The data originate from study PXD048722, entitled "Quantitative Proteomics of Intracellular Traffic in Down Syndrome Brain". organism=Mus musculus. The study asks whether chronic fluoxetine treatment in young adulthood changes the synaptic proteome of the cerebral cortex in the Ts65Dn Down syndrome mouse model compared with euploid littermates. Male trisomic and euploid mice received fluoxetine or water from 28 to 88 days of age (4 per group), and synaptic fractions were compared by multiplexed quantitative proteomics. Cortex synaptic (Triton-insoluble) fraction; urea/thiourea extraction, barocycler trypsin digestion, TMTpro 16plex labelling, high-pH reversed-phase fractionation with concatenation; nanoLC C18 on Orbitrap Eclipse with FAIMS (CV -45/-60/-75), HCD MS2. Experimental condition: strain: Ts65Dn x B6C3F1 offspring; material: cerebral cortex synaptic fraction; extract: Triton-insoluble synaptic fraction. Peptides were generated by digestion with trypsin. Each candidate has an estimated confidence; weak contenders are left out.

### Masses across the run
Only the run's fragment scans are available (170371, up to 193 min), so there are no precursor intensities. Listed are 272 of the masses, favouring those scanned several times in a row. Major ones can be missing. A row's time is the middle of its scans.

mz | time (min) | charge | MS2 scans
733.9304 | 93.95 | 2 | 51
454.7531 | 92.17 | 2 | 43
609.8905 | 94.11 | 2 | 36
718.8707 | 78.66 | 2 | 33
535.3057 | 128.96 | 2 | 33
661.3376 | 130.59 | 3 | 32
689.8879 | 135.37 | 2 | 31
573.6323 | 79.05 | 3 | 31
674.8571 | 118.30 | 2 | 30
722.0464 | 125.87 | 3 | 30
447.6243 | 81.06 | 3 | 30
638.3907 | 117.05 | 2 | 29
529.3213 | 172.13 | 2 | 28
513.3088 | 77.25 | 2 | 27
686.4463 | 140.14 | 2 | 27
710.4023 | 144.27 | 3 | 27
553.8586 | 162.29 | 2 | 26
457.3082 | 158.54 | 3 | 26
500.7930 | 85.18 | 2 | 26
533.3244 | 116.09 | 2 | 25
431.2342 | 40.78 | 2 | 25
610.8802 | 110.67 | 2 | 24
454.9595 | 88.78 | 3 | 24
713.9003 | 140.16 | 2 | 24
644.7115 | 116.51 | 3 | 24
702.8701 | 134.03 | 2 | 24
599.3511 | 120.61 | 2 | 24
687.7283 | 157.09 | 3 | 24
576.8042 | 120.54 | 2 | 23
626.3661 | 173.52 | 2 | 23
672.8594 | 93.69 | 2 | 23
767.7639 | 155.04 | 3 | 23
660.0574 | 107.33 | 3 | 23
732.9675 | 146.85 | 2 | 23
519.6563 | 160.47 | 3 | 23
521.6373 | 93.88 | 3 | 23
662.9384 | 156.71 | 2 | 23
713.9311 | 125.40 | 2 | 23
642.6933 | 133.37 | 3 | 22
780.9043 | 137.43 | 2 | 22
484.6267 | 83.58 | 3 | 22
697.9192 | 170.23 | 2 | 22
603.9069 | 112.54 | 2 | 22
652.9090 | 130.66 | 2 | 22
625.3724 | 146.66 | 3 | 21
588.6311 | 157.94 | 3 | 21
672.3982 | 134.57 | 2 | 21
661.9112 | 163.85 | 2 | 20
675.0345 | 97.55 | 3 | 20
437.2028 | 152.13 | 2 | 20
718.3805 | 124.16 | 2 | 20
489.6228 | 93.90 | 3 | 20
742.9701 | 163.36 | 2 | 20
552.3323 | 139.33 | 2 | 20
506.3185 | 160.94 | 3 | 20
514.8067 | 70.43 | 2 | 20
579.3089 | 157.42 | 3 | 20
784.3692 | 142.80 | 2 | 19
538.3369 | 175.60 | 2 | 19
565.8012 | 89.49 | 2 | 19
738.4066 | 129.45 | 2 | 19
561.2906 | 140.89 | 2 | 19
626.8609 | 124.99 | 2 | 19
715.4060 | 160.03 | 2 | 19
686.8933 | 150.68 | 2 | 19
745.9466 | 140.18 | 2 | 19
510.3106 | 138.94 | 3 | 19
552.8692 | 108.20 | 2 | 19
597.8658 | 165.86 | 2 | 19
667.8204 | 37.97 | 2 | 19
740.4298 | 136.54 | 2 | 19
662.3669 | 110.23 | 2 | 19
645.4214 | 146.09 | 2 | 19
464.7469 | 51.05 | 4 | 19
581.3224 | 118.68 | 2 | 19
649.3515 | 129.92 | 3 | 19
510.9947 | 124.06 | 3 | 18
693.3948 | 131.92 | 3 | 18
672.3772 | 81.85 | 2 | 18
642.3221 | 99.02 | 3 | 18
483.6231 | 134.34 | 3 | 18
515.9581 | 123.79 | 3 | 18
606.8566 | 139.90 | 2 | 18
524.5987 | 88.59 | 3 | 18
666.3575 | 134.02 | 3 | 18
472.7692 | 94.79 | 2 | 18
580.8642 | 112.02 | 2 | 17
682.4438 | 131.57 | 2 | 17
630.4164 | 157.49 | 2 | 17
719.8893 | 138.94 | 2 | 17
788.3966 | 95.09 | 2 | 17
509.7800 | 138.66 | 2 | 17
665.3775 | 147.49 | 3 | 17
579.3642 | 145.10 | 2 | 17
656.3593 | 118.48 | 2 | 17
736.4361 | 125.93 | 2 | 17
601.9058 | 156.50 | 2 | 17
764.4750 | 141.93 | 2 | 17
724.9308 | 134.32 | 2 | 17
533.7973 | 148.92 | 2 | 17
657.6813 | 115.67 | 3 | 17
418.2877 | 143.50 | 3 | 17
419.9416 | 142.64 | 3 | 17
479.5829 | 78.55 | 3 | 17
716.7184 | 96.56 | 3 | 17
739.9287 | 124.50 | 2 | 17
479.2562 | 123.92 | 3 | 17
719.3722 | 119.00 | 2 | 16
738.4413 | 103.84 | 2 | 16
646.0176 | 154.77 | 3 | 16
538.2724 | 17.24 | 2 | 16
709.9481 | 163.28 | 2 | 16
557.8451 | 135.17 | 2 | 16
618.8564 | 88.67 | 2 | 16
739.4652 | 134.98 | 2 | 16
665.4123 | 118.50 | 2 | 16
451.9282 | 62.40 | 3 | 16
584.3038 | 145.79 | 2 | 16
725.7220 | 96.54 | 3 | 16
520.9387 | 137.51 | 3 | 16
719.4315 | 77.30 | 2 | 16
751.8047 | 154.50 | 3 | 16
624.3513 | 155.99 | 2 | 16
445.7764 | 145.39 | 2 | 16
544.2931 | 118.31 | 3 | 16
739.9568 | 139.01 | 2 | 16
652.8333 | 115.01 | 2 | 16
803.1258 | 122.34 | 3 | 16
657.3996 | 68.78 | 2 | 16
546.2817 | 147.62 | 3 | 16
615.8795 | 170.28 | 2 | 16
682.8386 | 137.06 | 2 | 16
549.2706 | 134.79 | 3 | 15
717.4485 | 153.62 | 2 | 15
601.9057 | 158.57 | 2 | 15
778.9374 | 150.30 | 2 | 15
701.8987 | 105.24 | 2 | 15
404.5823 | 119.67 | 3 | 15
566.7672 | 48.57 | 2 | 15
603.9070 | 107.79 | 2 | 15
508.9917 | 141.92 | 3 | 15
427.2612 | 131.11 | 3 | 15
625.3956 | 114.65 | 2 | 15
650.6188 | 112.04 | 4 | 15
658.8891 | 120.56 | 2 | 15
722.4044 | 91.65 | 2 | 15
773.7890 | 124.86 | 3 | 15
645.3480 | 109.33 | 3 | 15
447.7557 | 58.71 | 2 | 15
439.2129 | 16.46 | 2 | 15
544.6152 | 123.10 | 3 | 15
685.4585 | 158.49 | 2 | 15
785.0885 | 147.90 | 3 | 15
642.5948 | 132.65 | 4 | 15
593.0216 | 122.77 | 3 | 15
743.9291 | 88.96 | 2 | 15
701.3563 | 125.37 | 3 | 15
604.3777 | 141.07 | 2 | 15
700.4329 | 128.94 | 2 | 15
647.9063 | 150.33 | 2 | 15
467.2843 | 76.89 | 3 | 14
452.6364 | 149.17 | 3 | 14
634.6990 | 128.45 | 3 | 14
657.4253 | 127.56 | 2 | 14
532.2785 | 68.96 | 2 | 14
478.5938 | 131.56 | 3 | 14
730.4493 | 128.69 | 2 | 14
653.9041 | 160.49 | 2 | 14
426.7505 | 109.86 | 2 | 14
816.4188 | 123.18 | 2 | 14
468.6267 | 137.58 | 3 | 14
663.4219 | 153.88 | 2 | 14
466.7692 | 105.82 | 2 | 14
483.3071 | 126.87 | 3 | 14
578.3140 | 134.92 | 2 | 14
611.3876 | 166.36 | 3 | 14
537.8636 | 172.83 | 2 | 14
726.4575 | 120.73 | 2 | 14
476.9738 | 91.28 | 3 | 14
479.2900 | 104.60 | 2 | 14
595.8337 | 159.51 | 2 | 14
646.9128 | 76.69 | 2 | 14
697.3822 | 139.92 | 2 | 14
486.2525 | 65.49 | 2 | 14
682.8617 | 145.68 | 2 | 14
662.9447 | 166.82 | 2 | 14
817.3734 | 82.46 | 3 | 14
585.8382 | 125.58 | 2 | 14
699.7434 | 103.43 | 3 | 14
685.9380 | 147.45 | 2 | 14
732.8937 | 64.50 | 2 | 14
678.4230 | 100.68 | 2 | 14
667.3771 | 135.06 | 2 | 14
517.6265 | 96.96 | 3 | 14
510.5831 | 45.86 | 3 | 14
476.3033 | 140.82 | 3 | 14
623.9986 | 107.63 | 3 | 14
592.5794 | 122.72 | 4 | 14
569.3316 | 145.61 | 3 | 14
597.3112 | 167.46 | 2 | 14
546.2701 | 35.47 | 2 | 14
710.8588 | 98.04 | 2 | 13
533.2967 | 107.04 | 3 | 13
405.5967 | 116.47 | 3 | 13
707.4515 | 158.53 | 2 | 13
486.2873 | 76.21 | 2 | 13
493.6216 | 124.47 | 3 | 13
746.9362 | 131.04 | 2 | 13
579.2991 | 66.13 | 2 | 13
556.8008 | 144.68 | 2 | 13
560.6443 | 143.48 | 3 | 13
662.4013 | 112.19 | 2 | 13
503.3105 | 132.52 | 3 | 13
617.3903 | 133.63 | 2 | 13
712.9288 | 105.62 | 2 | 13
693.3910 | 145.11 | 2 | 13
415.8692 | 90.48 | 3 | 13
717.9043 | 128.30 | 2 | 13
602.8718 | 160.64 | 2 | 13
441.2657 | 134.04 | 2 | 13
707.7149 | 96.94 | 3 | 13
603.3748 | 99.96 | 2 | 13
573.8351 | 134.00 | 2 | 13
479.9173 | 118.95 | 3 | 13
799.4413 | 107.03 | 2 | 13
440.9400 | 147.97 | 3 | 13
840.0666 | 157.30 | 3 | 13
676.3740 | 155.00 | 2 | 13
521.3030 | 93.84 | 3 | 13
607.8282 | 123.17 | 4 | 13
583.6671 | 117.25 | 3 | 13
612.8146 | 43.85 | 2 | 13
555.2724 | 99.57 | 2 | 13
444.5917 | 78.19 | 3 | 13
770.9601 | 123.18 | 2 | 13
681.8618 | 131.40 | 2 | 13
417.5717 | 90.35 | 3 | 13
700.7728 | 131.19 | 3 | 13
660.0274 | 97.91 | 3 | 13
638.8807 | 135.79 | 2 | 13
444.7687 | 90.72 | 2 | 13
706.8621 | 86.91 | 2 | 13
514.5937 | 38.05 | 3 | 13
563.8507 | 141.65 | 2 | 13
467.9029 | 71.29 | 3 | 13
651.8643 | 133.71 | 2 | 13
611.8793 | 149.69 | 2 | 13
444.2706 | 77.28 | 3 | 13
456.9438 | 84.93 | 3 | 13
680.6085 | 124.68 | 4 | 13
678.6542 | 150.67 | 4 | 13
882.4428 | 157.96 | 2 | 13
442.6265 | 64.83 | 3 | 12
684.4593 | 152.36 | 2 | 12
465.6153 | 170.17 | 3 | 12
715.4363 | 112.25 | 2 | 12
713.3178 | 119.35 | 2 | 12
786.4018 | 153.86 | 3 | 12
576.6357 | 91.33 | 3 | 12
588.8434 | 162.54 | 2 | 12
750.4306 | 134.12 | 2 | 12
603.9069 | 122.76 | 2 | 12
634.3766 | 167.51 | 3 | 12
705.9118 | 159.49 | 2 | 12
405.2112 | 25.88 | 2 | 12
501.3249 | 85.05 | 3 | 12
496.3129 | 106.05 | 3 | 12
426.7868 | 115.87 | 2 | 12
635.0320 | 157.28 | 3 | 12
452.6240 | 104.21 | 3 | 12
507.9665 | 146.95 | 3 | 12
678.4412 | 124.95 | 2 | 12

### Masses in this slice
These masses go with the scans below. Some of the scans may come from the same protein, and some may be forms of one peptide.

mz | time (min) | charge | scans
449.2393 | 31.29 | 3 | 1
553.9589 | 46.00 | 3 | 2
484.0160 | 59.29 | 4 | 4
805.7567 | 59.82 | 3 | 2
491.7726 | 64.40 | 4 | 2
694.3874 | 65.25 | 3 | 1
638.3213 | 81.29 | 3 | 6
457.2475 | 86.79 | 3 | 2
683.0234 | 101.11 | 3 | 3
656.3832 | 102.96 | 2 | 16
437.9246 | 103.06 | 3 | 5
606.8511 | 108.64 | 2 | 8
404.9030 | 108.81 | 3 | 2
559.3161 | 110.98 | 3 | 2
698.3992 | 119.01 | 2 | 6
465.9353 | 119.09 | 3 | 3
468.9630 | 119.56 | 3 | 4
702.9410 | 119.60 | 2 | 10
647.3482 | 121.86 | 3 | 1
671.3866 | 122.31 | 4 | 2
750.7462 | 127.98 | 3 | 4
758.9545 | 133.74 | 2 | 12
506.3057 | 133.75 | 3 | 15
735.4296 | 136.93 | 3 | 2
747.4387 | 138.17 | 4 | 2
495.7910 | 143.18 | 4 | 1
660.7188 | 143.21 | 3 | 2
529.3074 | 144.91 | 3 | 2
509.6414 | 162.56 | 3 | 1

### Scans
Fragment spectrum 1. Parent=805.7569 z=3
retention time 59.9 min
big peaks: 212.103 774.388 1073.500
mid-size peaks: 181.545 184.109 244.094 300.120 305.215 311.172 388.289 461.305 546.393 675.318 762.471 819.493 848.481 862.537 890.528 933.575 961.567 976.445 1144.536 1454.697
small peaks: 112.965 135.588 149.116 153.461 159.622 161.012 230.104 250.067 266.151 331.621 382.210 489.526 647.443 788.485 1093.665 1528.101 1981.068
Top candidate: IK[TMTpro]TDGAAPNVAPSDVGGGGGTNR
Confidence: 0.99
From: Contactin-1 (Cntn1, P12960)
Peak labels: [(184.11, "internal-PN-CO"), (212.10, "internal-PN"), (244.09, "internal-DGA"), (300.12, "internal-PSD"), (305.22, "cleaved tag"), (311.17, "internal-PNV"), (382.21, "internal-APNV"), (546.39, "b2"), (647.44, "b3"), (675.32, "y8"), (762.47, "b4"), (774.39, "y9"), (819.49, "b5"), (862.54, "a6"), (890.53, "b6"), (933.58, "a7"), (961.57, "b7"), (976.45, "y11"), (1073.50, "y12"), (1144.54, "y13"), (1454.70, "y16")]

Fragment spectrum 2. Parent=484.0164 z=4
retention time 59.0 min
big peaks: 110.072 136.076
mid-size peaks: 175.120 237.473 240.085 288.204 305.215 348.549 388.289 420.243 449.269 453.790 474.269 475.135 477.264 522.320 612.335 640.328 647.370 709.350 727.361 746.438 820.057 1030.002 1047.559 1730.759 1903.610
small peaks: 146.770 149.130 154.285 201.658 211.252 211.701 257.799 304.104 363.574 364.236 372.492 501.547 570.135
Top candidate: [TMTpro]-N[Deamidated]GYSYHK[TMTpro]GELR
Confidence: 0.99
From: Contactin-1 (Cntn1, P12960)
Peak labels: [(110.07, "Imm-H"), (136.08, "Imm-Y"), (175.12, "y1"), (288.20, "y2"), (305.22, "cleaved tag"), (348.55, "y6^3"), (420.24, "b1"), (449.27, "a2"), (453.79, "y5^2"), (474.27, "y4"), (477.26, "b2"), (522.32, "y6^2"), (612.34, "a3"), (640.33, "b3"), (647.37, "y8^2"), (709.35, "b4-H2O"), (727.36, "b4")]

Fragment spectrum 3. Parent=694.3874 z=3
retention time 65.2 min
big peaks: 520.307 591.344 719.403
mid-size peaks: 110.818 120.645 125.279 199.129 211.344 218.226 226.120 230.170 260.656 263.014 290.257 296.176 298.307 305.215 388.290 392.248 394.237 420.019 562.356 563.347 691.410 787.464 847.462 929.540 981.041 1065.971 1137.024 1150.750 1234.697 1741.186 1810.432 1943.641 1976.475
Top candidate: [TMTpro]-SQAQQPQK[TMTpro]EAALSS
Confidence: 0.90
From: Protein LSM12 (Lsm12, Q9D0R8)
Peak labels: [(226.12, "internal-QP"), (305.22, "cleaved tag"), (392.25, "b1"), (520.31, "b2"), (562.36, "internal-K[TMTpro]E"), (563.35, "a3"), (591.34, "b3"), (691.41, "a4"), (719.40, "b4"), (787.46, "internal-PQK[TMTpro]E"), (847.46, "b5"), (929.54, "internal-PQK[TMTpro]EAA"), (1234.70, "y9")]

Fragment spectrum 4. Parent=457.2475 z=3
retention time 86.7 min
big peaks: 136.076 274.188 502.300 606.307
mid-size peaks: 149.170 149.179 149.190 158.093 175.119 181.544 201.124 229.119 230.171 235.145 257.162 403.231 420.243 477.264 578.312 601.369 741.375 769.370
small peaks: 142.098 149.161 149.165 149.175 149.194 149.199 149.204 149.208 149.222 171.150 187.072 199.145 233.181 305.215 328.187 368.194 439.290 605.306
Top candidate: [TMTpro]-DGEYVVEVR
Confidence: 0.99
From: Contactin-1 (Cntn1, P12960)
Peak labels: [(136.08, "Imm-Y"), (158.09, "y1-NH3"), (171.15, "internal-VV-CO"), (175.12, "y1"), (187.07, "internal-GE"), (199.15, "internal-VV"), (201.12, "internal-VE-CO"), (229.12, "internal-VE"), (257.16, "y2-NH3"), (274.19, "y2"), (305.22, "cleaved tag"), (328.19, "internal-VVE"), (403.23, "y3"), (420.24, "b1"), (477.26, "b2"), (502.30, "y4"), (578.31, "a3"), (601.37, "y5"), (606.31, "b3"), (741.38, "a4"), (769.37, "b4")]

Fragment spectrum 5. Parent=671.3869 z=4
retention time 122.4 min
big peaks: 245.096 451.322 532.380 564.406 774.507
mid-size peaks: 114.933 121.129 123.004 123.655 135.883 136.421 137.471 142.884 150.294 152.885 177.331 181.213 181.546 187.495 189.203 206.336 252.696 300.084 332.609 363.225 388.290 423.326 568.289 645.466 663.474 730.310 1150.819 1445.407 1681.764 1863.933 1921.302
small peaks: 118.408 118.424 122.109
Top candidate: K[TMTpro]VLEPM[Oxidation]PSTAEISTSGAVLK[TMTpro]
Confidence: 0.85
From: Contactin-1 (Cntn1, P12960)
Peak labels: [(245.10, "internal-PM[Oxidation]"), (451.32, "y1"), (532.38, "b2"), (564.41, "y2"), (645.47, "b3"), (663.47, "y3"), (774.51, "b4")]

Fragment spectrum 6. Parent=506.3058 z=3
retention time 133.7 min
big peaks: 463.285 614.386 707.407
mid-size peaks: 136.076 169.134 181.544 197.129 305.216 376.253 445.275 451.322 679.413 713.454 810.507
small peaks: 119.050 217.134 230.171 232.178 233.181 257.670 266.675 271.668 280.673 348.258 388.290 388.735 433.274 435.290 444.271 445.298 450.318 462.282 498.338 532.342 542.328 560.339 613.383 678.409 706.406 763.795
Top candidate: [TMTpro]-ASPFPVYK[TMTpro]
Confidence: 0.99
From: Contactin-1 (Cntn1, P12960)
Peak labels: [(136.08, "Imm-Y"), (169.13, "internal-PV-CO"), (197.13, "internal-PV"), (305.22, "cleaved tag"), (348.26, "a1"), (376.25, "b1"), (435.29, "a2"), (445.28, "b2-H2O"), (451.32, "y1"), (463.29, "b2"), (532.34, "a3"), (542.33, "b3-H2O"), (560.34, "b3"), (614.39, "y2"), (679.41, "a4"), (707.41, "b4"), (713.45, "y3"), (810.51, "y4")]

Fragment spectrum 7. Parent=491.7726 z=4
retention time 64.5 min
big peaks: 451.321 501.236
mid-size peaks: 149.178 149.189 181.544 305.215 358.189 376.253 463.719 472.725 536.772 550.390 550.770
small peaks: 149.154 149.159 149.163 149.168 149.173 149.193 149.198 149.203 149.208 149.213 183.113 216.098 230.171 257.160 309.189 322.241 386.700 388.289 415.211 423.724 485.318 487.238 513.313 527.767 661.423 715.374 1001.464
Top candidate: [TMTpro]-AHSDGGDGVVSQVK[TMTpro]
Confidence: 0.99
From: Contactin-1 (Cntn1, P12960)
Peak labels: [(216.10, "internal-SQ"), (257.16, "b2^2"), (305.22, "cleaved tag"), (358.19, "b4^2"), (376.25, "b1"), (386.70, "b5^2"), (415.21, "b6^2"), (451.32, "y1"), (463.72, "b7-H2O^2"), (472.73, "b7^2"), (485.32, "a2"), (501.24, "b8^2"), (513.31, "b2"), (550.39, "y2"), (550.77, "b9^2"), (661.42, "y3-NH3"), (715.37, "b4"), (1001.46, "b8")]

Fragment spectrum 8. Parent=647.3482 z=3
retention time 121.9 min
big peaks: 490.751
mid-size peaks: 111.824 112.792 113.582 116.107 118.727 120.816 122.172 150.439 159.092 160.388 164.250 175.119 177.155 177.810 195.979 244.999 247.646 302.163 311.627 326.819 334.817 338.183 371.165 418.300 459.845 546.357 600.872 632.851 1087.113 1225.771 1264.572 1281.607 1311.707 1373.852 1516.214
Top candidate: [TMTpro]-LQIWDTAGQERYR
Confidence: 0.65
Runners-up: [TMTpro]-LQLWDTAGQERYR (0.25)
I/L variants: identical fragment masses.
From: Ras-related protein Rab-3A (Rab3a, P63011) (or a close relative)
Peak labels, assuming the first: [(159.09, "Imm-W"), (175.12, "y1"), (247.65, "y3^2"), (338.18, "y2"), (418.30, "b1"), (490.75, "y8^2"), (546.36, "b2"), (1264.57, "y10-NH3"), (1281.61, "y10")]

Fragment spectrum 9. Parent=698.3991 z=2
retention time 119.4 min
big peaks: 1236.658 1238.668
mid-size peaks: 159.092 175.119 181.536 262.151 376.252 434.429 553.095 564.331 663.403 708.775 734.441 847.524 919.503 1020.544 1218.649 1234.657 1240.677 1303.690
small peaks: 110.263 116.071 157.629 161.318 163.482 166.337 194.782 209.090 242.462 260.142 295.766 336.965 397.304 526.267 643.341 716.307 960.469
Top candidate: [TMTpro]-ATSVALTWSR
Confidence: 0.99
From: Contactin-1 (Cntn1, P12960)
Peak labels: [(159.09, "Imm-W"), (175.12, "y1"), (262.15, "y2"), (376.25, "b1"), (564.33, "b3"), (663.40, "b4"), (734.44, "b5"), (847.52, "b6"), (919.50, "y8"), (1020.54, "y9")]

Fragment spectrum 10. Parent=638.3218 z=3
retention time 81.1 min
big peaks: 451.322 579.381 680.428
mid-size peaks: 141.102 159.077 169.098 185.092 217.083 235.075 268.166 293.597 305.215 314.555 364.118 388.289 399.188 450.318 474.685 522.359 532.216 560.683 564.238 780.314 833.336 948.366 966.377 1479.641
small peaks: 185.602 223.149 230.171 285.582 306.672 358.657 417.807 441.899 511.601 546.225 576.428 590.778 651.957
Top candidate: M[Oxidation]SESLDTADPAVTGAK[TMTpro]
Confidence: 0.99
From: Ras-related protein Rab-3A (Rab3a, P63011)
Peak labels: [(141.10, "internal-PA-CO"), (159.08, "internal-TG"), (169.10, "internal-PA"), (217.08, "internal-SE"), (235.08, "b2"), (268.17, "internal-PAV"), (305.22, "cleaved tag"), (364.12, "b3"), (451.32, "y1"), (522.36, "y2"), (546.23, "b5-H2O"), (564.24, "b5"), (579.38, "y3"), (680.43, "y4"), (780.31, "b7"), (833.34, "b8-H2O"), (948.37, "b9-H2O"), (966.38, "b9")]

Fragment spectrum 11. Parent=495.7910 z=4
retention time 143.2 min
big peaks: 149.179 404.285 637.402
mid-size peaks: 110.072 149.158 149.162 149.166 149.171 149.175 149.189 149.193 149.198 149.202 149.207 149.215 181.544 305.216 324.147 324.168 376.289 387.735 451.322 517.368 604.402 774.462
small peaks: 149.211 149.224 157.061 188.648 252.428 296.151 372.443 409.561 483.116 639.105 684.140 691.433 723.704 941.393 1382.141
Top candidate: [TMTpro]-VLSSSEISVHWK[TMTpro]
Confidence: 0.99
From: Contactin-1 (Cntn1, P12960)
Peak labels: [(110.07, "Imm-H"), (296.15, "internal-HW-CO"), (305.22, "cleaved tag"), (324.15, "internal-HW"), (324.17, "internal-SVH"), (376.29, "a1"), (387.74, "y3^2"), (404.29, "b1"), (451.32, "y1"), (517.37, "b2"), (604.40, "b3"), (637.40, "y2"), (691.43, "b4"), (774.46, "y3")]

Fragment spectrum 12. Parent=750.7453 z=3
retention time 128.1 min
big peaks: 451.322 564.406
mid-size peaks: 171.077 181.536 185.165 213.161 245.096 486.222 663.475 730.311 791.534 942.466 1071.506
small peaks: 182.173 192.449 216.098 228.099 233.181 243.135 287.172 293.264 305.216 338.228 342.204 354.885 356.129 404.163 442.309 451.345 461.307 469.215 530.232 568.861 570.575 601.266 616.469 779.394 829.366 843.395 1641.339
Against scan 5, this peptide measures about 432.30 Da lighter. Shared peaks include that scan's y1, y2 and y3. Shifted by that mass: that scan's b3 to 213.16 (b2 here), b4 to 342.20 (b3 here).
Top candidate: VLEPM[Oxidation]PSTAEISTSGAVLK[TMTpro]
Confidence: 0.90
From: Contactin-1 (Cntn1, P12960)
Peak labels: [(185.17, "a2"), (213.16, "b2"), (216.10, "internal-SGA"), (243.14, "internal-LE"), (245.10, "internal-PM[Oxidation]"), (305.22, "cleaved tag"), (342.20, "b3"), (451.32, "y1"), (486.22, "internal-PSTAE"), (530.23, "internal-PM[Oxidation]PST"), (564.41, "y2"), (601.27, "internal-PM[Oxidation]PSTA"), (663.48, "y3"), (791.53, "y5"), (942.47, "b9"), (1071.51, "b10")]

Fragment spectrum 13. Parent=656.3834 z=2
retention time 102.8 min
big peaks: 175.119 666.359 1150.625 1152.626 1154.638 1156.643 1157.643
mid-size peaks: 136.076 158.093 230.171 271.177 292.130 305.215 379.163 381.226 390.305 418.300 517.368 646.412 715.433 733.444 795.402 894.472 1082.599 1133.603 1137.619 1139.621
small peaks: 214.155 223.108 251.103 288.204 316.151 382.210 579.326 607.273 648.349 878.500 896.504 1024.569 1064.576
Top candidate: [TMTpro]-IVESYQIR
Confidence: 0.99
From: Contactin-1 (Cntn1, P12960)
Peak labels: [(136.08, "Imm-Y"), (158.09, "y1-NH3"), (175.12, "y1"), (223.11, "internal-SY-CO"), (251.10, "internal-SY"), (271.18, "y2-NH3"), (288.20, "y2"), (292.13, "internal-YQ"), (305.22, "cleaved tag"), (316.15, "internal-VES"), (379.16, "internal-SYQ"), (390.31, "a1"), (418.30, "b1"), (517.37, "b2"), (579.33, "y4"), (646.41, "b3"), (648.35, "y5-H2O"), (666.36, "y5"), (715.43, "b4-H2O"), (733.44, "b4"), (795.40, "y6"), (878.50, "b5-H2O"), (894.47, "y7"), (896.50, "b5"), (1024.57, "b6")]

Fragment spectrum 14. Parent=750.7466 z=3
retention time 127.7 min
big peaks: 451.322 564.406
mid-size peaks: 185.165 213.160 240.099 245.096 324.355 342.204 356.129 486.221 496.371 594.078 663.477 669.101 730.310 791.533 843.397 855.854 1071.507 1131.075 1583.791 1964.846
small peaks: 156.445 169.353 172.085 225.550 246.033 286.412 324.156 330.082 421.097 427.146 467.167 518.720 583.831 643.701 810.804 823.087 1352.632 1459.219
The same precursor as scan 12 and at about the same time. Shared peaks include scan 12's b2, b3, b10, y1, y2, y3 and y5.
Top candidate: VLEPM[Oxidation]PSTAEISTSGAVLK[TMTpro]
Confidence: 0.90
From: Contactin-1 (Cntn1, P12960)
Peak labels: [(185.17, "a2"), (213.16, "b2"), (245.10, "internal-PM[Oxidation]"), (342.20, "b3"), (451.32, "y1"), (486.22, "internal-PSTAE"), (564.41, "y2"), (663.48, "y3"), (791.53, "y5"), (1071.51, "b10")]

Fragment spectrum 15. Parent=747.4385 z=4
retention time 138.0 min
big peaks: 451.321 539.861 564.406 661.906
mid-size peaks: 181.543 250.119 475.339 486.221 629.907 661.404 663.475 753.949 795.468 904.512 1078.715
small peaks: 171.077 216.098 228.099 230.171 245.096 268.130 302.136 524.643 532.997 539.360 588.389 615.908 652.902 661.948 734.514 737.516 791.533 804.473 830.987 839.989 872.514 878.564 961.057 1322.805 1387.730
Relative to scan 5, the neutral mass is about 304.21 Da heavier. Shared peaks include that scan's y1, y2 and y3. Shifted by that mass: scan 5's b4 to 1078.72.
Top candidate: [TMTpro]-K[TMTpro]VLEPM[Oxidation]PSTAEISTSGAVLK[TMTpro]
Confidence: 0.99
From: Contactin-1 (Cntn1, P12960)
Peak labels: [(216.10, "internal-SGA"), (245.10, "internal-PM[Oxidation]"), (302.14, "internal-TAE"), (451.32, "y1"), (475.34, "b3^2"), (486.22, "internal-PSTAE"), (539.86, "b4^2"), (564.41, "y2"), (588.39, "b5^2"), (652.90, "b6-H2O^2"), (661.91, "b6^2"), (663.48, "y3"), (734.51, "y4"), (737.52, "b1"), (753.95, "b8^2"), (791.53, "y5"), (795.47, "b9-H2O^2"), (804.47, "b9^2"), (830.99, "b10-H2O^2"), (839.99, "b10^2"), (878.56, "y6"), (904.51, "b11^2"), (961.06, "b12^2"), (1078.72, "b4"), (1322.81, "b6")]

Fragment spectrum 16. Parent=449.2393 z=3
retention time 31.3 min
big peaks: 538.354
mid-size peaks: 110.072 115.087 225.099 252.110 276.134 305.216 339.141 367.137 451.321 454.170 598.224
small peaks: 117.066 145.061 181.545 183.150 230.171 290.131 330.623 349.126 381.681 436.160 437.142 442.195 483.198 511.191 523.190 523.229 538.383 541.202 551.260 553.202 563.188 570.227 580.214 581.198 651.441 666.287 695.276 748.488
Top candidate: GSDNHSPISK[TMTpro]
Confidence: 0.99
From: Contactin-1 (Cntn1, P12960)
Peak labels: [(110.07, "Imm-H"), (117.07, "a2"), (145.06, "b2"), (225.10, "internal-HS"), (252.11, "internal-NH"), (305.22, "cleaved tag"), (339.14, "internal-NHS"), (367.14, "internal-DNH"), (451.32, "y1"), (454.17, "internal-SDNH"), (483.20, "a5"), (511.19, "b5"), (538.35, "y2"), (570.23, "a6"), (580.21, "b6-H2O"), (581.20, "b6-NH3"), (598.22, "b6"), (651.44, "y3"), (695.28, "b7"), (748.49, "y4")]

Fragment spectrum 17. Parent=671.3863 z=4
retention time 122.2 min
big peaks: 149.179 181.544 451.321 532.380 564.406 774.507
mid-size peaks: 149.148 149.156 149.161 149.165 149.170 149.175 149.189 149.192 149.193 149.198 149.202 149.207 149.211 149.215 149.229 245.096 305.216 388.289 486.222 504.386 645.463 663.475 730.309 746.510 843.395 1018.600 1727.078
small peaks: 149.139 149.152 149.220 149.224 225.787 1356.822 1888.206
Same precursor as scan 5 and at about the same time. Shared peaks include that scan's b2, b3, b4, y1, y2 and y3.
Top candidate: K[TMTpro]VLEPM[Oxidation]PSTAEISTSGAVLK[TMTpro]
Confidence: 0.85
From: Contactin-1 (Cntn1, P12960)
Peak labels: [(305.22, "cleaved tag"), (451.32, "y1"), (486.22, "internal-PSTAE"), (504.39, "a2"), (532.38, "b2"), (564.41, "y2"), (645.46, "b3"), (663.48, "y3"), (746.51, "a4"), (774.51, "b4"), (1018.60, "b6")]

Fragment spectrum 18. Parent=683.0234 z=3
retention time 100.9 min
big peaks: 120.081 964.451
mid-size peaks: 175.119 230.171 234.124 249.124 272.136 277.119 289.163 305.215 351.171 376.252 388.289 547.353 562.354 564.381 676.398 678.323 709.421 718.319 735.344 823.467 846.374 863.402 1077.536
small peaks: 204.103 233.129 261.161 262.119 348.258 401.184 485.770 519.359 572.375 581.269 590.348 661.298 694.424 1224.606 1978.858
Top candidate: no reliable match

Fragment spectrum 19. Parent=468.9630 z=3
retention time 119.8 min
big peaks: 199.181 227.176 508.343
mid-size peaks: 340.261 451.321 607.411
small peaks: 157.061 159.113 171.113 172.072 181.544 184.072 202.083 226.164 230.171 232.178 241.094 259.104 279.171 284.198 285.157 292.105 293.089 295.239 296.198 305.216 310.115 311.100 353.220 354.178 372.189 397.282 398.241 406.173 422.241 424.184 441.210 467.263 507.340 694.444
Top candidate: ILIIGNSSVGK[TMTpro]
Confidence: 0.55
Runners-up: LLIIGNSSVGK[TMTpro] (0.20); LLLIGNSSVGK[TMTpro] (0.20)
I/L variants: identical fragment masses.
From: Ras-related protein Rab-3A (Rab3a, P63011) (or a close relative)
Peak labels, assuming the first: [(171.11, "internal-IG"), (172.07, "internal-GN"), (184.07, "internal-NS-H2O"), (199.18, "a2"), (202.08, "internal-NS"), (226.16, "y1^2"), (227.18, "b2"), (241.09, "internal-GNS-H2O"), (259.10, "internal-GNS"), (284.20, "internal-IIG"), (285.16, "internal-IGN"), (305.22, "cleaved tag"), (340.26, "b3"), (372.19, "internal-IGNS"), (397.28, "internal-LIIG"), (398.24, "internal-IIGN"), (451.32, "y1"), (508.34, "y2"), (607.41, "y3"), (694.44, "y4")]

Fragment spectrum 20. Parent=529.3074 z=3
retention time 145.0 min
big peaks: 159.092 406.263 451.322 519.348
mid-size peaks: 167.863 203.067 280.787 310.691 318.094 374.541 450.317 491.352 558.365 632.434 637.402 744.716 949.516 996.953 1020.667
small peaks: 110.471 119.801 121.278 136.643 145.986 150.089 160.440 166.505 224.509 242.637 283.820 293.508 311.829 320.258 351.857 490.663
Top candidate: [TMTpro]-TILSDDWK[TMTpro]
Confidence: 0.98
From: Contactin-1 (Cntn1, P12960)
Peak labels: [(159.09, "Imm-W"), (203.07, "internal-SD"), (310.69, "y2-NH3^2"), (318.09, "internal-SDD"), (406.26, "b1"), (451.32, "y1"), (491.35, "a2"), (519.35, "b2"), (632.43, "b3"), (637.40, "y2"), (949.52, "b6")]

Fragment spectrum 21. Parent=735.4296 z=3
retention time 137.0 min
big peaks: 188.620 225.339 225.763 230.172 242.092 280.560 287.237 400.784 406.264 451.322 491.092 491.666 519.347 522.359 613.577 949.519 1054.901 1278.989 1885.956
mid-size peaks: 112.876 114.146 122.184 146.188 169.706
Relative to scan 20, the neutral mass is about 618.37 Da heavier. Shared peaks include that scan's b1, b2, b6 and y1.
Top candidate: [TMTpro]-TILSDDWK[TMTpro]DAK[TMTpro]
Confidence: 0.99
From: Contactin-1 (Cntn1, P12960)
Peak labels: [(406.26, "b1"), (451.32, "y1"), (519.35, "b2"), (522.36, "y2"), (949.52, "b6")]

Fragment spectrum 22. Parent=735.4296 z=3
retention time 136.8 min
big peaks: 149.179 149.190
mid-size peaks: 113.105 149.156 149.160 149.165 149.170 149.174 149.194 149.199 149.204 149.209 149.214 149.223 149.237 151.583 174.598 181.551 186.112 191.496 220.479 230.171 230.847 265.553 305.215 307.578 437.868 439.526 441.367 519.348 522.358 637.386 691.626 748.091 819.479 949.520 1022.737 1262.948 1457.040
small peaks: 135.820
Same precursor as scan 21 and at about the same time. Shared peaks include that scan's b2, b6 and y2.
Top candidate: [TMTpro]-TILSDDWK[TMTpro]DAK[TMTpro]
Confidence: 0.90
From: Contactin-1 (Cntn1, P12960)
Peak labels: [(305.22, "cleaved tag"), (519.35, "b2"), (522.36, "y2"), (637.39, "y3"), (949.52, "b6")]

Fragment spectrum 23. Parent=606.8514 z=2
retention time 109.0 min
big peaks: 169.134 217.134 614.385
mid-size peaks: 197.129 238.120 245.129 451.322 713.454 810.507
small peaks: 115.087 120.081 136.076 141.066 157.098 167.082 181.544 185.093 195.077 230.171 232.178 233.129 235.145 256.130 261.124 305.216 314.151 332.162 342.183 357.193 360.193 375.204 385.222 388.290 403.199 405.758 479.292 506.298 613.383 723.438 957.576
Against scan 6, the neutral mass is about 304.21 Da lighter. The peaks in common include scan 6's y1, y2, y3 and y4. Moved by the same mass: that scan's b3 to 256.13, b4 to 403.20.
Top candidate: ASPFPVYK[TMTpro]
Confidence: 0.99
From: Contactin-1 (Cntn1, P12960)
Peak labels: [(120.08, "Imm-F"), (136.08, "Imm-Y"), (141.07, "b2-H2O"), (157.10, "internal-SP-CO"), (167.08, "internal-SP-H2O"), (169.13, "internal-PV-CO"), (185.09, "internal-SP"), (197.13, "internal-PV"), (217.13, "internal-PF-CO"), (238.12, "b3-H2O"), (245.13, "internal-PF"), (256.13, "b3"), (305.22, "cleaved tag"), (314.15, "internal-SPF-H2O"), (332.16, "internal-SPF"), (342.18, "internal-PFP"), (360.19, "internal-PVY"), (375.20, "a4"), (403.20, "b4"), (405.76, "y4^2"), (451.32, "y1"), (479.29, "y5^2"), (614.39, "y2"), (713.45, "y3"), (810.51, "y4"), (957.58, "y5")]

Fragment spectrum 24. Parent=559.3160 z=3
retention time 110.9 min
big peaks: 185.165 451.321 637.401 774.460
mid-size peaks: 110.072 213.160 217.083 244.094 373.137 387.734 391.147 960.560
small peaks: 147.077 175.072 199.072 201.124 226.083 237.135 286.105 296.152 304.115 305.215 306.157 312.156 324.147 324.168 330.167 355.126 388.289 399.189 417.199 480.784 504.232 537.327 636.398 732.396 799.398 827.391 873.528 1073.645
Compared with scan 11, this peptide measures about 304.21 Da lighter. Recurring here: scan 11's y1, y2, y3 and y3^2. Moved by the same mass: that scan's b2 to 213.16.
Top candidate: VLSSSEISVHWK[TMTpro]
Confidence: 0.99
From: Contactin-1 (Cntn1, P12960)
Peak labels: [(110.07, "Imm-H"), (147.08, "internal-SS-CO"), (175.07, "internal-SS"), (185.17, "a2"), (199.07, "internal-SE-H2O"), (201.12, "internal-LS"), (213.16, "b2"), (217.08, "internal-SE"), (237.14, "internal-VH"), (286.11, "internal-SSE-H2O"), (296.15, "internal-HW-CO"), (304.12, "internal-SSE"), (305.22, "cleaved tag"), (306.16, "internal-SVH-H2O"), (312.16, "internal-SEI-H2O"), (324.15, "internal-HW"), (324.17, "internal-SVH"), (330.17, "internal-SEI"), (387.73, "y3^2"), (391.15, "internal-SSSE"), (417.20, "internal-SSEI"), (451.32, "y1"), (480.78, "y5^2"), (537.33, "y6^2"), (637.40, "y2"), (732.40, "y10^2"), (774.46, "y3"), (873.53, "y4"), (960.56, "y5"), (1073.65, "y6")]

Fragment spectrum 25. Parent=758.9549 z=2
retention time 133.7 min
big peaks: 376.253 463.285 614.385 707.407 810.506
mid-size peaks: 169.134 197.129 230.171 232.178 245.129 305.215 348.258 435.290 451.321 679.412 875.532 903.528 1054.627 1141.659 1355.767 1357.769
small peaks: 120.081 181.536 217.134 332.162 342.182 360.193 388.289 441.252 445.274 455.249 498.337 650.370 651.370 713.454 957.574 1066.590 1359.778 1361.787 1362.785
The same neutral mass as scan 6, at another charge and at about the same time. Shared peaks include that scan's b1, b2, b4, y1, y2, y3 and y4.
Top candidate: [TMTpro]-ASPFPVYK[TMTpro]
Confidence: 0.99
From: Contactin-1 (Cntn1, P12960)
Peak labels: [(120.08, "Imm-F"), (169.13, "internal-PV-CO"), (197.13, "internal-PV"), (217.13, "internal-PF-CO"), (245.13, "internal-PF"), (305.22, "cleaved tag"), (332.16, "internal-SPF"), (342.18, "internal-PFP"), (348.26, "a1"), (360.19, "internal-PVY"), (376.25, "b1"), (435.29, "a2"), (441.25, "internal-PFPV"), (445.27, "b2-H2O"), (451.32, "y1"), (463.29, "b2"), (614.39, "y2"), (679.41, "a4"), (707.41, "b4"), (713.45, "y3"), (810.51, "y4"), (875.53, "a6"), (903.53, "b6"), (957.57, "y5"), (1054.63, "y6"), (1066.59, "b7"), (1141.66, "y7")]

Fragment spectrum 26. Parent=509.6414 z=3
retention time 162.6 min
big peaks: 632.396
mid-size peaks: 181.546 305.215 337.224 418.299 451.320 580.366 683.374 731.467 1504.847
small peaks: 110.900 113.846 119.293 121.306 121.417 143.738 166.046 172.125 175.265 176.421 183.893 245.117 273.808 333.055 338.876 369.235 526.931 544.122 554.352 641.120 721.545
Top candidate: [TMTpro]-LVDVICEK[TMTpro]
Confidence: 0.99
From: Ras-related protein Rab-3A (Rab3a, P63011)
Peak labels: [(305.22, "cleaved tag"), (418.30, "b1"), (451.32, "y1"), (580.37, "y2"), (632.40, "b3"), (683.37, "y3"), (731.47, "b4")]

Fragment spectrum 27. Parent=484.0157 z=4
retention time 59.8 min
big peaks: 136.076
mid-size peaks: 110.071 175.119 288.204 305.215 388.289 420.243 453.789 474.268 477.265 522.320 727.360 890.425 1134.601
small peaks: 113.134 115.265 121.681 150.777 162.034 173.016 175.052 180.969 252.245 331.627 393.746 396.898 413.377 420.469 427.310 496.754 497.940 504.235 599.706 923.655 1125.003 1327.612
The same precursor as scan 2. Shared peaks include scan 2's b1, b2, b4, y1, y2, y4, y5^2 and y6^2.
Top candidate: [TMTpro]-N[Deamidated]GYSYHK[TMTpro]GELR
Confidence: 0.99
From: Contactin-1 (Cntn1, P12960)
Peak labels: [(110.07, "Imm-H"), (136.08, "Imm-Y"), (175.12, "y1"), (288.20, "y2"), (305.22, "cleaved tag"), (420.24, "b1"), (453.79, "y5^2"), (474.27, "y4"), (477.27, "b2"), (522.32, "y6^2"), (727.36, "b4"), (890.43, "b5")]

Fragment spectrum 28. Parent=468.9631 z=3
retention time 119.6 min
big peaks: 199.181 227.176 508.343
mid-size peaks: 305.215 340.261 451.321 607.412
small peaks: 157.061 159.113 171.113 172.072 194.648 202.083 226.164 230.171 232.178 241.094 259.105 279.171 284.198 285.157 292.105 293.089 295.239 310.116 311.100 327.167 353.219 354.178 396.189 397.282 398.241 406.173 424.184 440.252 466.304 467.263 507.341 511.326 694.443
Top candidate: ILIIGNSSVGK[TMTpro]
Confidence: 0.55
Runners-up: LLIIGNSSVGK[TMTpro] (0.20); LLLIGNSSVGK[TMTpro] (0.20)
I/L variants: identical fragment masses.
From: Ras-related protein Rab-3A (Rab3a, P63011) (or a close relative)
Peak labels, assuming the first: [(171.11, "internal-IG"), (172.07, "internal-GN"), (199.18, "a2"), (202.08, "internal-NS"), (226.16, "y1^2"), (227.18, "b2"), (241.09, "internal-GNS-H2O"), (259.11, "internal-GNS"), (284.20, "internal-IIG"), (285.16, "internal-IGN"), (305.22, "cleaved tag"), (340.26, "b3"), (397.28, "internal-LIIG"), (398.24, "internal-IIGN"), (451.32, "y1"), (508.34, "y2"), (607.41, "y3"), (694.44, "y4")]

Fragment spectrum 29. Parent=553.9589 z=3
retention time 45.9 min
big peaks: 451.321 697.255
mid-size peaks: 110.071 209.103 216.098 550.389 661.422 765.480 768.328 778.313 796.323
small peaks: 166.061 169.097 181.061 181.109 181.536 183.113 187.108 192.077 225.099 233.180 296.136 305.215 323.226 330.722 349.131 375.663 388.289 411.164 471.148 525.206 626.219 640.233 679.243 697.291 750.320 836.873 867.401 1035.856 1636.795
Relative to scan 7, this peptide measures about 304.21 Da lighter. The peaks in common include scan 7's y1 and y2. Shifted by that mass, divided by the ion's charge: scan 7's b2 to 209.10, b4 to 411.16, b8 to 697.26, b8^2 to 349.13.
Top candidate: AHSDGGDGVVSQVK[TMTpro]
Confidence: 0.99
From: Contactin-1 (Cntn1, P12960)
Peak labels: [(110.07, "Imm-H"), (169.10, "internal-VS-H2O"), (181.11, "a2"), (187.11, "internal-VS"), (209.10, "b2"), (216.10, "internal-SQ"), (225.10, "internal-HS"), (296.14, "b3"), (305.22, "cleaved tag"), (349.13, "b8^2"), (411.16, "b4"), (451.32, "y1"), (525.21, "b6"), (550.39, "y2"), (640.23, "b7"), (661.42, "y3-NH3"), (679.24, "b8-H2O"), (697.26, "b8"), (765.48, "y4"), (768.33, "a9"), (778.31, "b9-H2O"), (796.32, "b9")]

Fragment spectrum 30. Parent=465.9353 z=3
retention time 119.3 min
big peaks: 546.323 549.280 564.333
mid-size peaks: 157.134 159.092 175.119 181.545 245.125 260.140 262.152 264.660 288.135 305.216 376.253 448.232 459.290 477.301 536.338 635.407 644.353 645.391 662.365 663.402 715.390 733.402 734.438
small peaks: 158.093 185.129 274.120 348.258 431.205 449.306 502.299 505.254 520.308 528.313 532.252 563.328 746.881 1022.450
Same neutral mass as scan 9, at another charge and at about the same time. The peaks in common include that scan's b1, b3, b4, b5, y1 and y2.
Top candidate: [TMTpro]-ATSVALTWSR
Confidence: 0.99
From: Contactin-1 (Cntn1, P12960)
Peak labels: [(157.13, "internal-AL-CO"), (158.09, "y1-NH3"), (159.09, "Imm-W"), (175.12, "y1"), (185.13, "internal-AL"), (245.13, "y2-NH3"), (260.14, "internal-TW-CO"), (262.15, "y2"), (274.12, "internal-WS"), (288.14, "internal-TW"), (305.22, "cleaved tag"), (348.26, "a1"), (376.25, "b1"), (431.21, "y3-NH3"), (448.23, "y3"), (449.31, "a2"), (459.29, "b2-H2O"), (477.30, "b2"), (532.25, "y4-NH3"), (536.34, "a3"), (546.32, "b3-H2O"), (549.28, "y4"), (564.33, "b3"), (635.41, "a4"), (644.35, "y5-H2O"), (645.39, "b4-H2O"), (662.37, "y5"), (663.40, "b4"), (715.39, "y6-H2O"), (733.40, "y6"), (734.44, "b5")]

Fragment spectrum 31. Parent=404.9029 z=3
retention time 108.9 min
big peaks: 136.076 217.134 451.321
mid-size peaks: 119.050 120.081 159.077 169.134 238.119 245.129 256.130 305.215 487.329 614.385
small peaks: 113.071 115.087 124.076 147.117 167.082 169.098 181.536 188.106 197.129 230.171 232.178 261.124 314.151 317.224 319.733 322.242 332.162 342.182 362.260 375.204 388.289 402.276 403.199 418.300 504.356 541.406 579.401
Same neutral mass as scan 23, at another charge and at about the same time. The peaks in common include that scan's b3, b4, y1 and y2.
Top candidate: ASPFPVYK[TMTpro]
Confidence: 0.98
From: Contactin-1 (Cntn1, P12960)
Peak labels: [(120.08, "Imm-F"), (136.08, "Imm-Y"), (159.08, "b2"), (169.13, "internal-PV-CO"), (197.13, "internal-PV"), (217.13, "internal-PF-CO"), (238.12, "b3-H2O"), (245.13, "internal-PF"), (256.13, "b3"), (305.22, "cleaved tag"), (314.15, "internal-SPF-H2O"), (332.16, "internal-SPF"), (342.18, "internal-PFP"), (375.20, "a4"), (403.20, "b4"), (451.32, "y1"), (614.39, "y2")]

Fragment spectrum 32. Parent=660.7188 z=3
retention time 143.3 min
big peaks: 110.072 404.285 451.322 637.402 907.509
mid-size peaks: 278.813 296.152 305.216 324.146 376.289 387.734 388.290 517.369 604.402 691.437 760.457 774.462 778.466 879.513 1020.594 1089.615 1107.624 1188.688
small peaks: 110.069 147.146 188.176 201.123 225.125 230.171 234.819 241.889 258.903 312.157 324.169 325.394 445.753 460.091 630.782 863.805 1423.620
The same neutral mass as scan 11, at another charge and at about the same time. Shared peaks include scan 11's b1, b2, b3, b4, y1, y2, y3 and y3^2.
Top candidate: [TMTpro]-VLSSSEISVHWK[TMTpro]
Confidence: 0.99
From: Contactin-1 (Cntn1, P12960)
Peak labels: [(110.07, "Imm-H"), (201.12, "internal-LS"), (296.15, "internal-HW-CO"), (305.22, "cleaved tag"), (324.15, "internal-HW"), (324.17, "internal-SVH"), (376.29, "a1"), (387.73, "y3^2"), (404.29, "b1"), (451.32, "y1"), (517.37, "b2"), (604.40, "b3"), (637.40, "y2"), (691.44, "b4"), (760.46, "b5-H2O"), (774.46, "y3"), (778.47, "b5"), (879.51, "a6"), (907.51, "b6"), (1020.59, "b7"), (1089.62, "b8-H2O"), (1107.62, "b8"), (1188.69, "b9-H2O")]

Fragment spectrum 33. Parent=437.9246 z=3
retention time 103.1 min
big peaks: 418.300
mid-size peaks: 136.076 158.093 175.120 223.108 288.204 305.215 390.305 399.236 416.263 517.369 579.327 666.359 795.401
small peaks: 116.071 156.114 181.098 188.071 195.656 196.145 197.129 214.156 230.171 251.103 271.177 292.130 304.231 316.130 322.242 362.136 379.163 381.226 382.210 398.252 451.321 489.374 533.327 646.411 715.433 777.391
The same neutral mass as scan 13, in a different charge state and at about the same time. The peaks in common include scan 13's b1, b2, b3, y1, y2, y4, y5 and y6.
Top candidate: [TMTpro]-IVESYQIR
Confidence: 0.99
From: Contactin-1 (Cntn1, P12960)
Peak labels: [(136.08, "Imm-Y"), (158.09, "y1-NH3"), (175.12, "y1"), (223.11, "internal-SY-CO"), (251.10, "internal-SY"), (271.18, "y2-NH3"), (288.20, "y2"), (292.13, "internal-YQ"), (305.22, "cleaved tag"), (379.16, "internal-SYQ"), (390.31, "a1"), (398.25, "y3-H2O"), (399.24, "y3-NH3"), (416.26, "y3"), (418.30, "b1"), (489.37, "a2"), (517.37, "b2"), (579.33, "y4"), (646.41, "b3"), (666.36, "y5"), (715.43, "b4-H2O"), (777.39, "y6-H2O"), (795.40, "y6")]

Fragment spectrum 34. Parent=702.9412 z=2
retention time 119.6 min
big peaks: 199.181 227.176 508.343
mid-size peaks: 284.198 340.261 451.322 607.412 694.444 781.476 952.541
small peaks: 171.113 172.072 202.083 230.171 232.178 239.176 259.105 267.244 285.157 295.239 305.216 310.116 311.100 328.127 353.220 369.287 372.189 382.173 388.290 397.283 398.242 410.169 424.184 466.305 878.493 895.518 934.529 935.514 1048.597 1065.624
Top candidate: ILIIGNSSVGK[TMTpro]
Confidence: 0.55
Runners-up: LLIIGNSSVGK[TMTpro] (0.20); LLLIGNSSVGK[TMTpro] (0.20)
I/L variants: identical fragment masses.
From: Ras-related protein Rab-3A (Rab3a, P63011) (or a close relative)
Peak labels, assuming the first: [(171.11, "internal-IG"), (172.07, "internal-GN"), (199.18, "a2"), (202.08, "internal-NS"), (227.18, "b2"), (259.11, "internal-GNS"), (284.20, "internal-IIG"), (285.16, "internal-IGN"), (305.22, "cleaved tag"), (340.26, "b3"), (372.19, "internal-IGNS"), (397.28, "internal-LIIG"), (398.24, "internal-IIGN"), (451.32, "y1"), (508.34, "y2"), (607.41, "y3"), (694.44, "y4"), (781.48, "y5"), (878.49, "y6-NH3"), (895.52, "y6"), (934.53, "y7-H2O"), (935.51, "y7-NH3"), (952.54, "y7"), (1048.60, "y8-NH3"), (1065.62, "y8")]

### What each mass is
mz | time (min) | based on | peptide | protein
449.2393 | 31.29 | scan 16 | GSDNHSPISK[TMTpro] | Cntn1
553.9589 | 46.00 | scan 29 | AHSDGGDGVVSQVK[TMTpro] | Cntn1
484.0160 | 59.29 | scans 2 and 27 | [TMTpro]-N[Deamidated]GYSYHK[TMTpro]GELR | Cntn1
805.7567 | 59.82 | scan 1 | IK[TMTpro]TDGAAPNVAPSDVGGGGGTNR | Cntn1
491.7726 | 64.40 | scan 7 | [TMTpro]-AHSDGGDGVVSQVK[TMTpro] | Cntn1
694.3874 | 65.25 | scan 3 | [TMTpro]-SQAQQPQK[TMTpro]EAALSS | Lsm12
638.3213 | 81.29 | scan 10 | M[Oxidation]SESLDTADPAVTGAK[TMTpro] | Rab3a
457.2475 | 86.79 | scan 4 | [TMTpro]-DGEYVVEVR | Cntn1
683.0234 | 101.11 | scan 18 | unlabelled | -
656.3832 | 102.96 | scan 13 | [TMTpro]-IVESYQIR | Cntn1
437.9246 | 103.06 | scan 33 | [TMTpro]-IVESYQIR | Cntn1
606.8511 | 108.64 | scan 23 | ASPFPVYK[TMTpro] | Cntn1
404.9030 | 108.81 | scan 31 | ASPFPVYK[TMTpro] | Cntn1
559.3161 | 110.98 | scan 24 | VLSSSEISVHWK[TMTpro] | Cntn1
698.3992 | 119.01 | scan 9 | [TMTpro]-ATSVALTWSR | Cntn1
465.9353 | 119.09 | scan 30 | [TMTpro]-ATSVALTWSR | Cntn1
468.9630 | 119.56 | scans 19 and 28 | ILIIGNSSVGK[TMTpro] (I or L uncertain) | Rab3a (or a close relative)
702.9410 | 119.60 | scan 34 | ILIIGNSSVGK[TMTpro] (I or L uncertain) | Rab3a (or a close relative)
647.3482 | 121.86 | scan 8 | [TMTpro]-LQIWDTAGQERYR (I or L uncertain) | Rab3a (or a close relative)
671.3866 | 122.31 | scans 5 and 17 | K[TMTpro]VLEPM[Oxidation]PSTAEISTSGAVLK[TMTpro] | Cntn1
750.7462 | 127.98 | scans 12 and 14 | VLEPM[Oxidation]PSTAEISTSGAVLK[TMTpro] | Cntn1
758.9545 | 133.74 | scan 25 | [TMTpro]-ASPFPVYK[TMTpro] | Cntn1
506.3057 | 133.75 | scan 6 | [TMTpro]-ASPFPVYK[TMTpro] | Cntn1
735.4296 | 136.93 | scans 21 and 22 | [TMTpro]-TILSDDWK[TMTpro]DAK[TMTpro] | Cntn1
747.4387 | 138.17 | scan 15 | [TMTpro]-K[TMTpro]VLEPM[Oxidation]PSTAEISTSGAVLK[TMTpro] | Cntn1
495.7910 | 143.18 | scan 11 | [TMTpro]-VLSSSEISVHWK[TMTpro] | Cntn1
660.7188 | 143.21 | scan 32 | [TMTpro]-VLSSSEISVHWK[TMTpro] | Cntn1
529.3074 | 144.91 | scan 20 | [TMTpro]-TILSDDWK[TMTpro] | Cntn1
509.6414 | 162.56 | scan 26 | [TMTpro]-LVDVICEK[TMTpro] | Rab3a

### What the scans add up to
- Scans 1, 2, 4, 5, 6, 7, 9, 11, 12, 13, 14, 15, 16, 17, 20, 21, 22, 23, 24, 25, 27, 29, 30, 31, 32 and 33: 13 peptides of Contactin-1 (Cntn1, P12960). These scans cover residues 69-76, 277-296, 367-377, 619-638, 645-655, 701-723, 821-832, 838-845 and 971-993 of its 1020 residues.
- Scans 8, 10, 19, 26, 28 and 34: 4 peptides of Ras-related protein Rab-3A (Rab3a, P63011). These scans cover residues 25-35, 73-85 and 179-202 of its 220 residues. 2 of the peptides could also come from a close relative.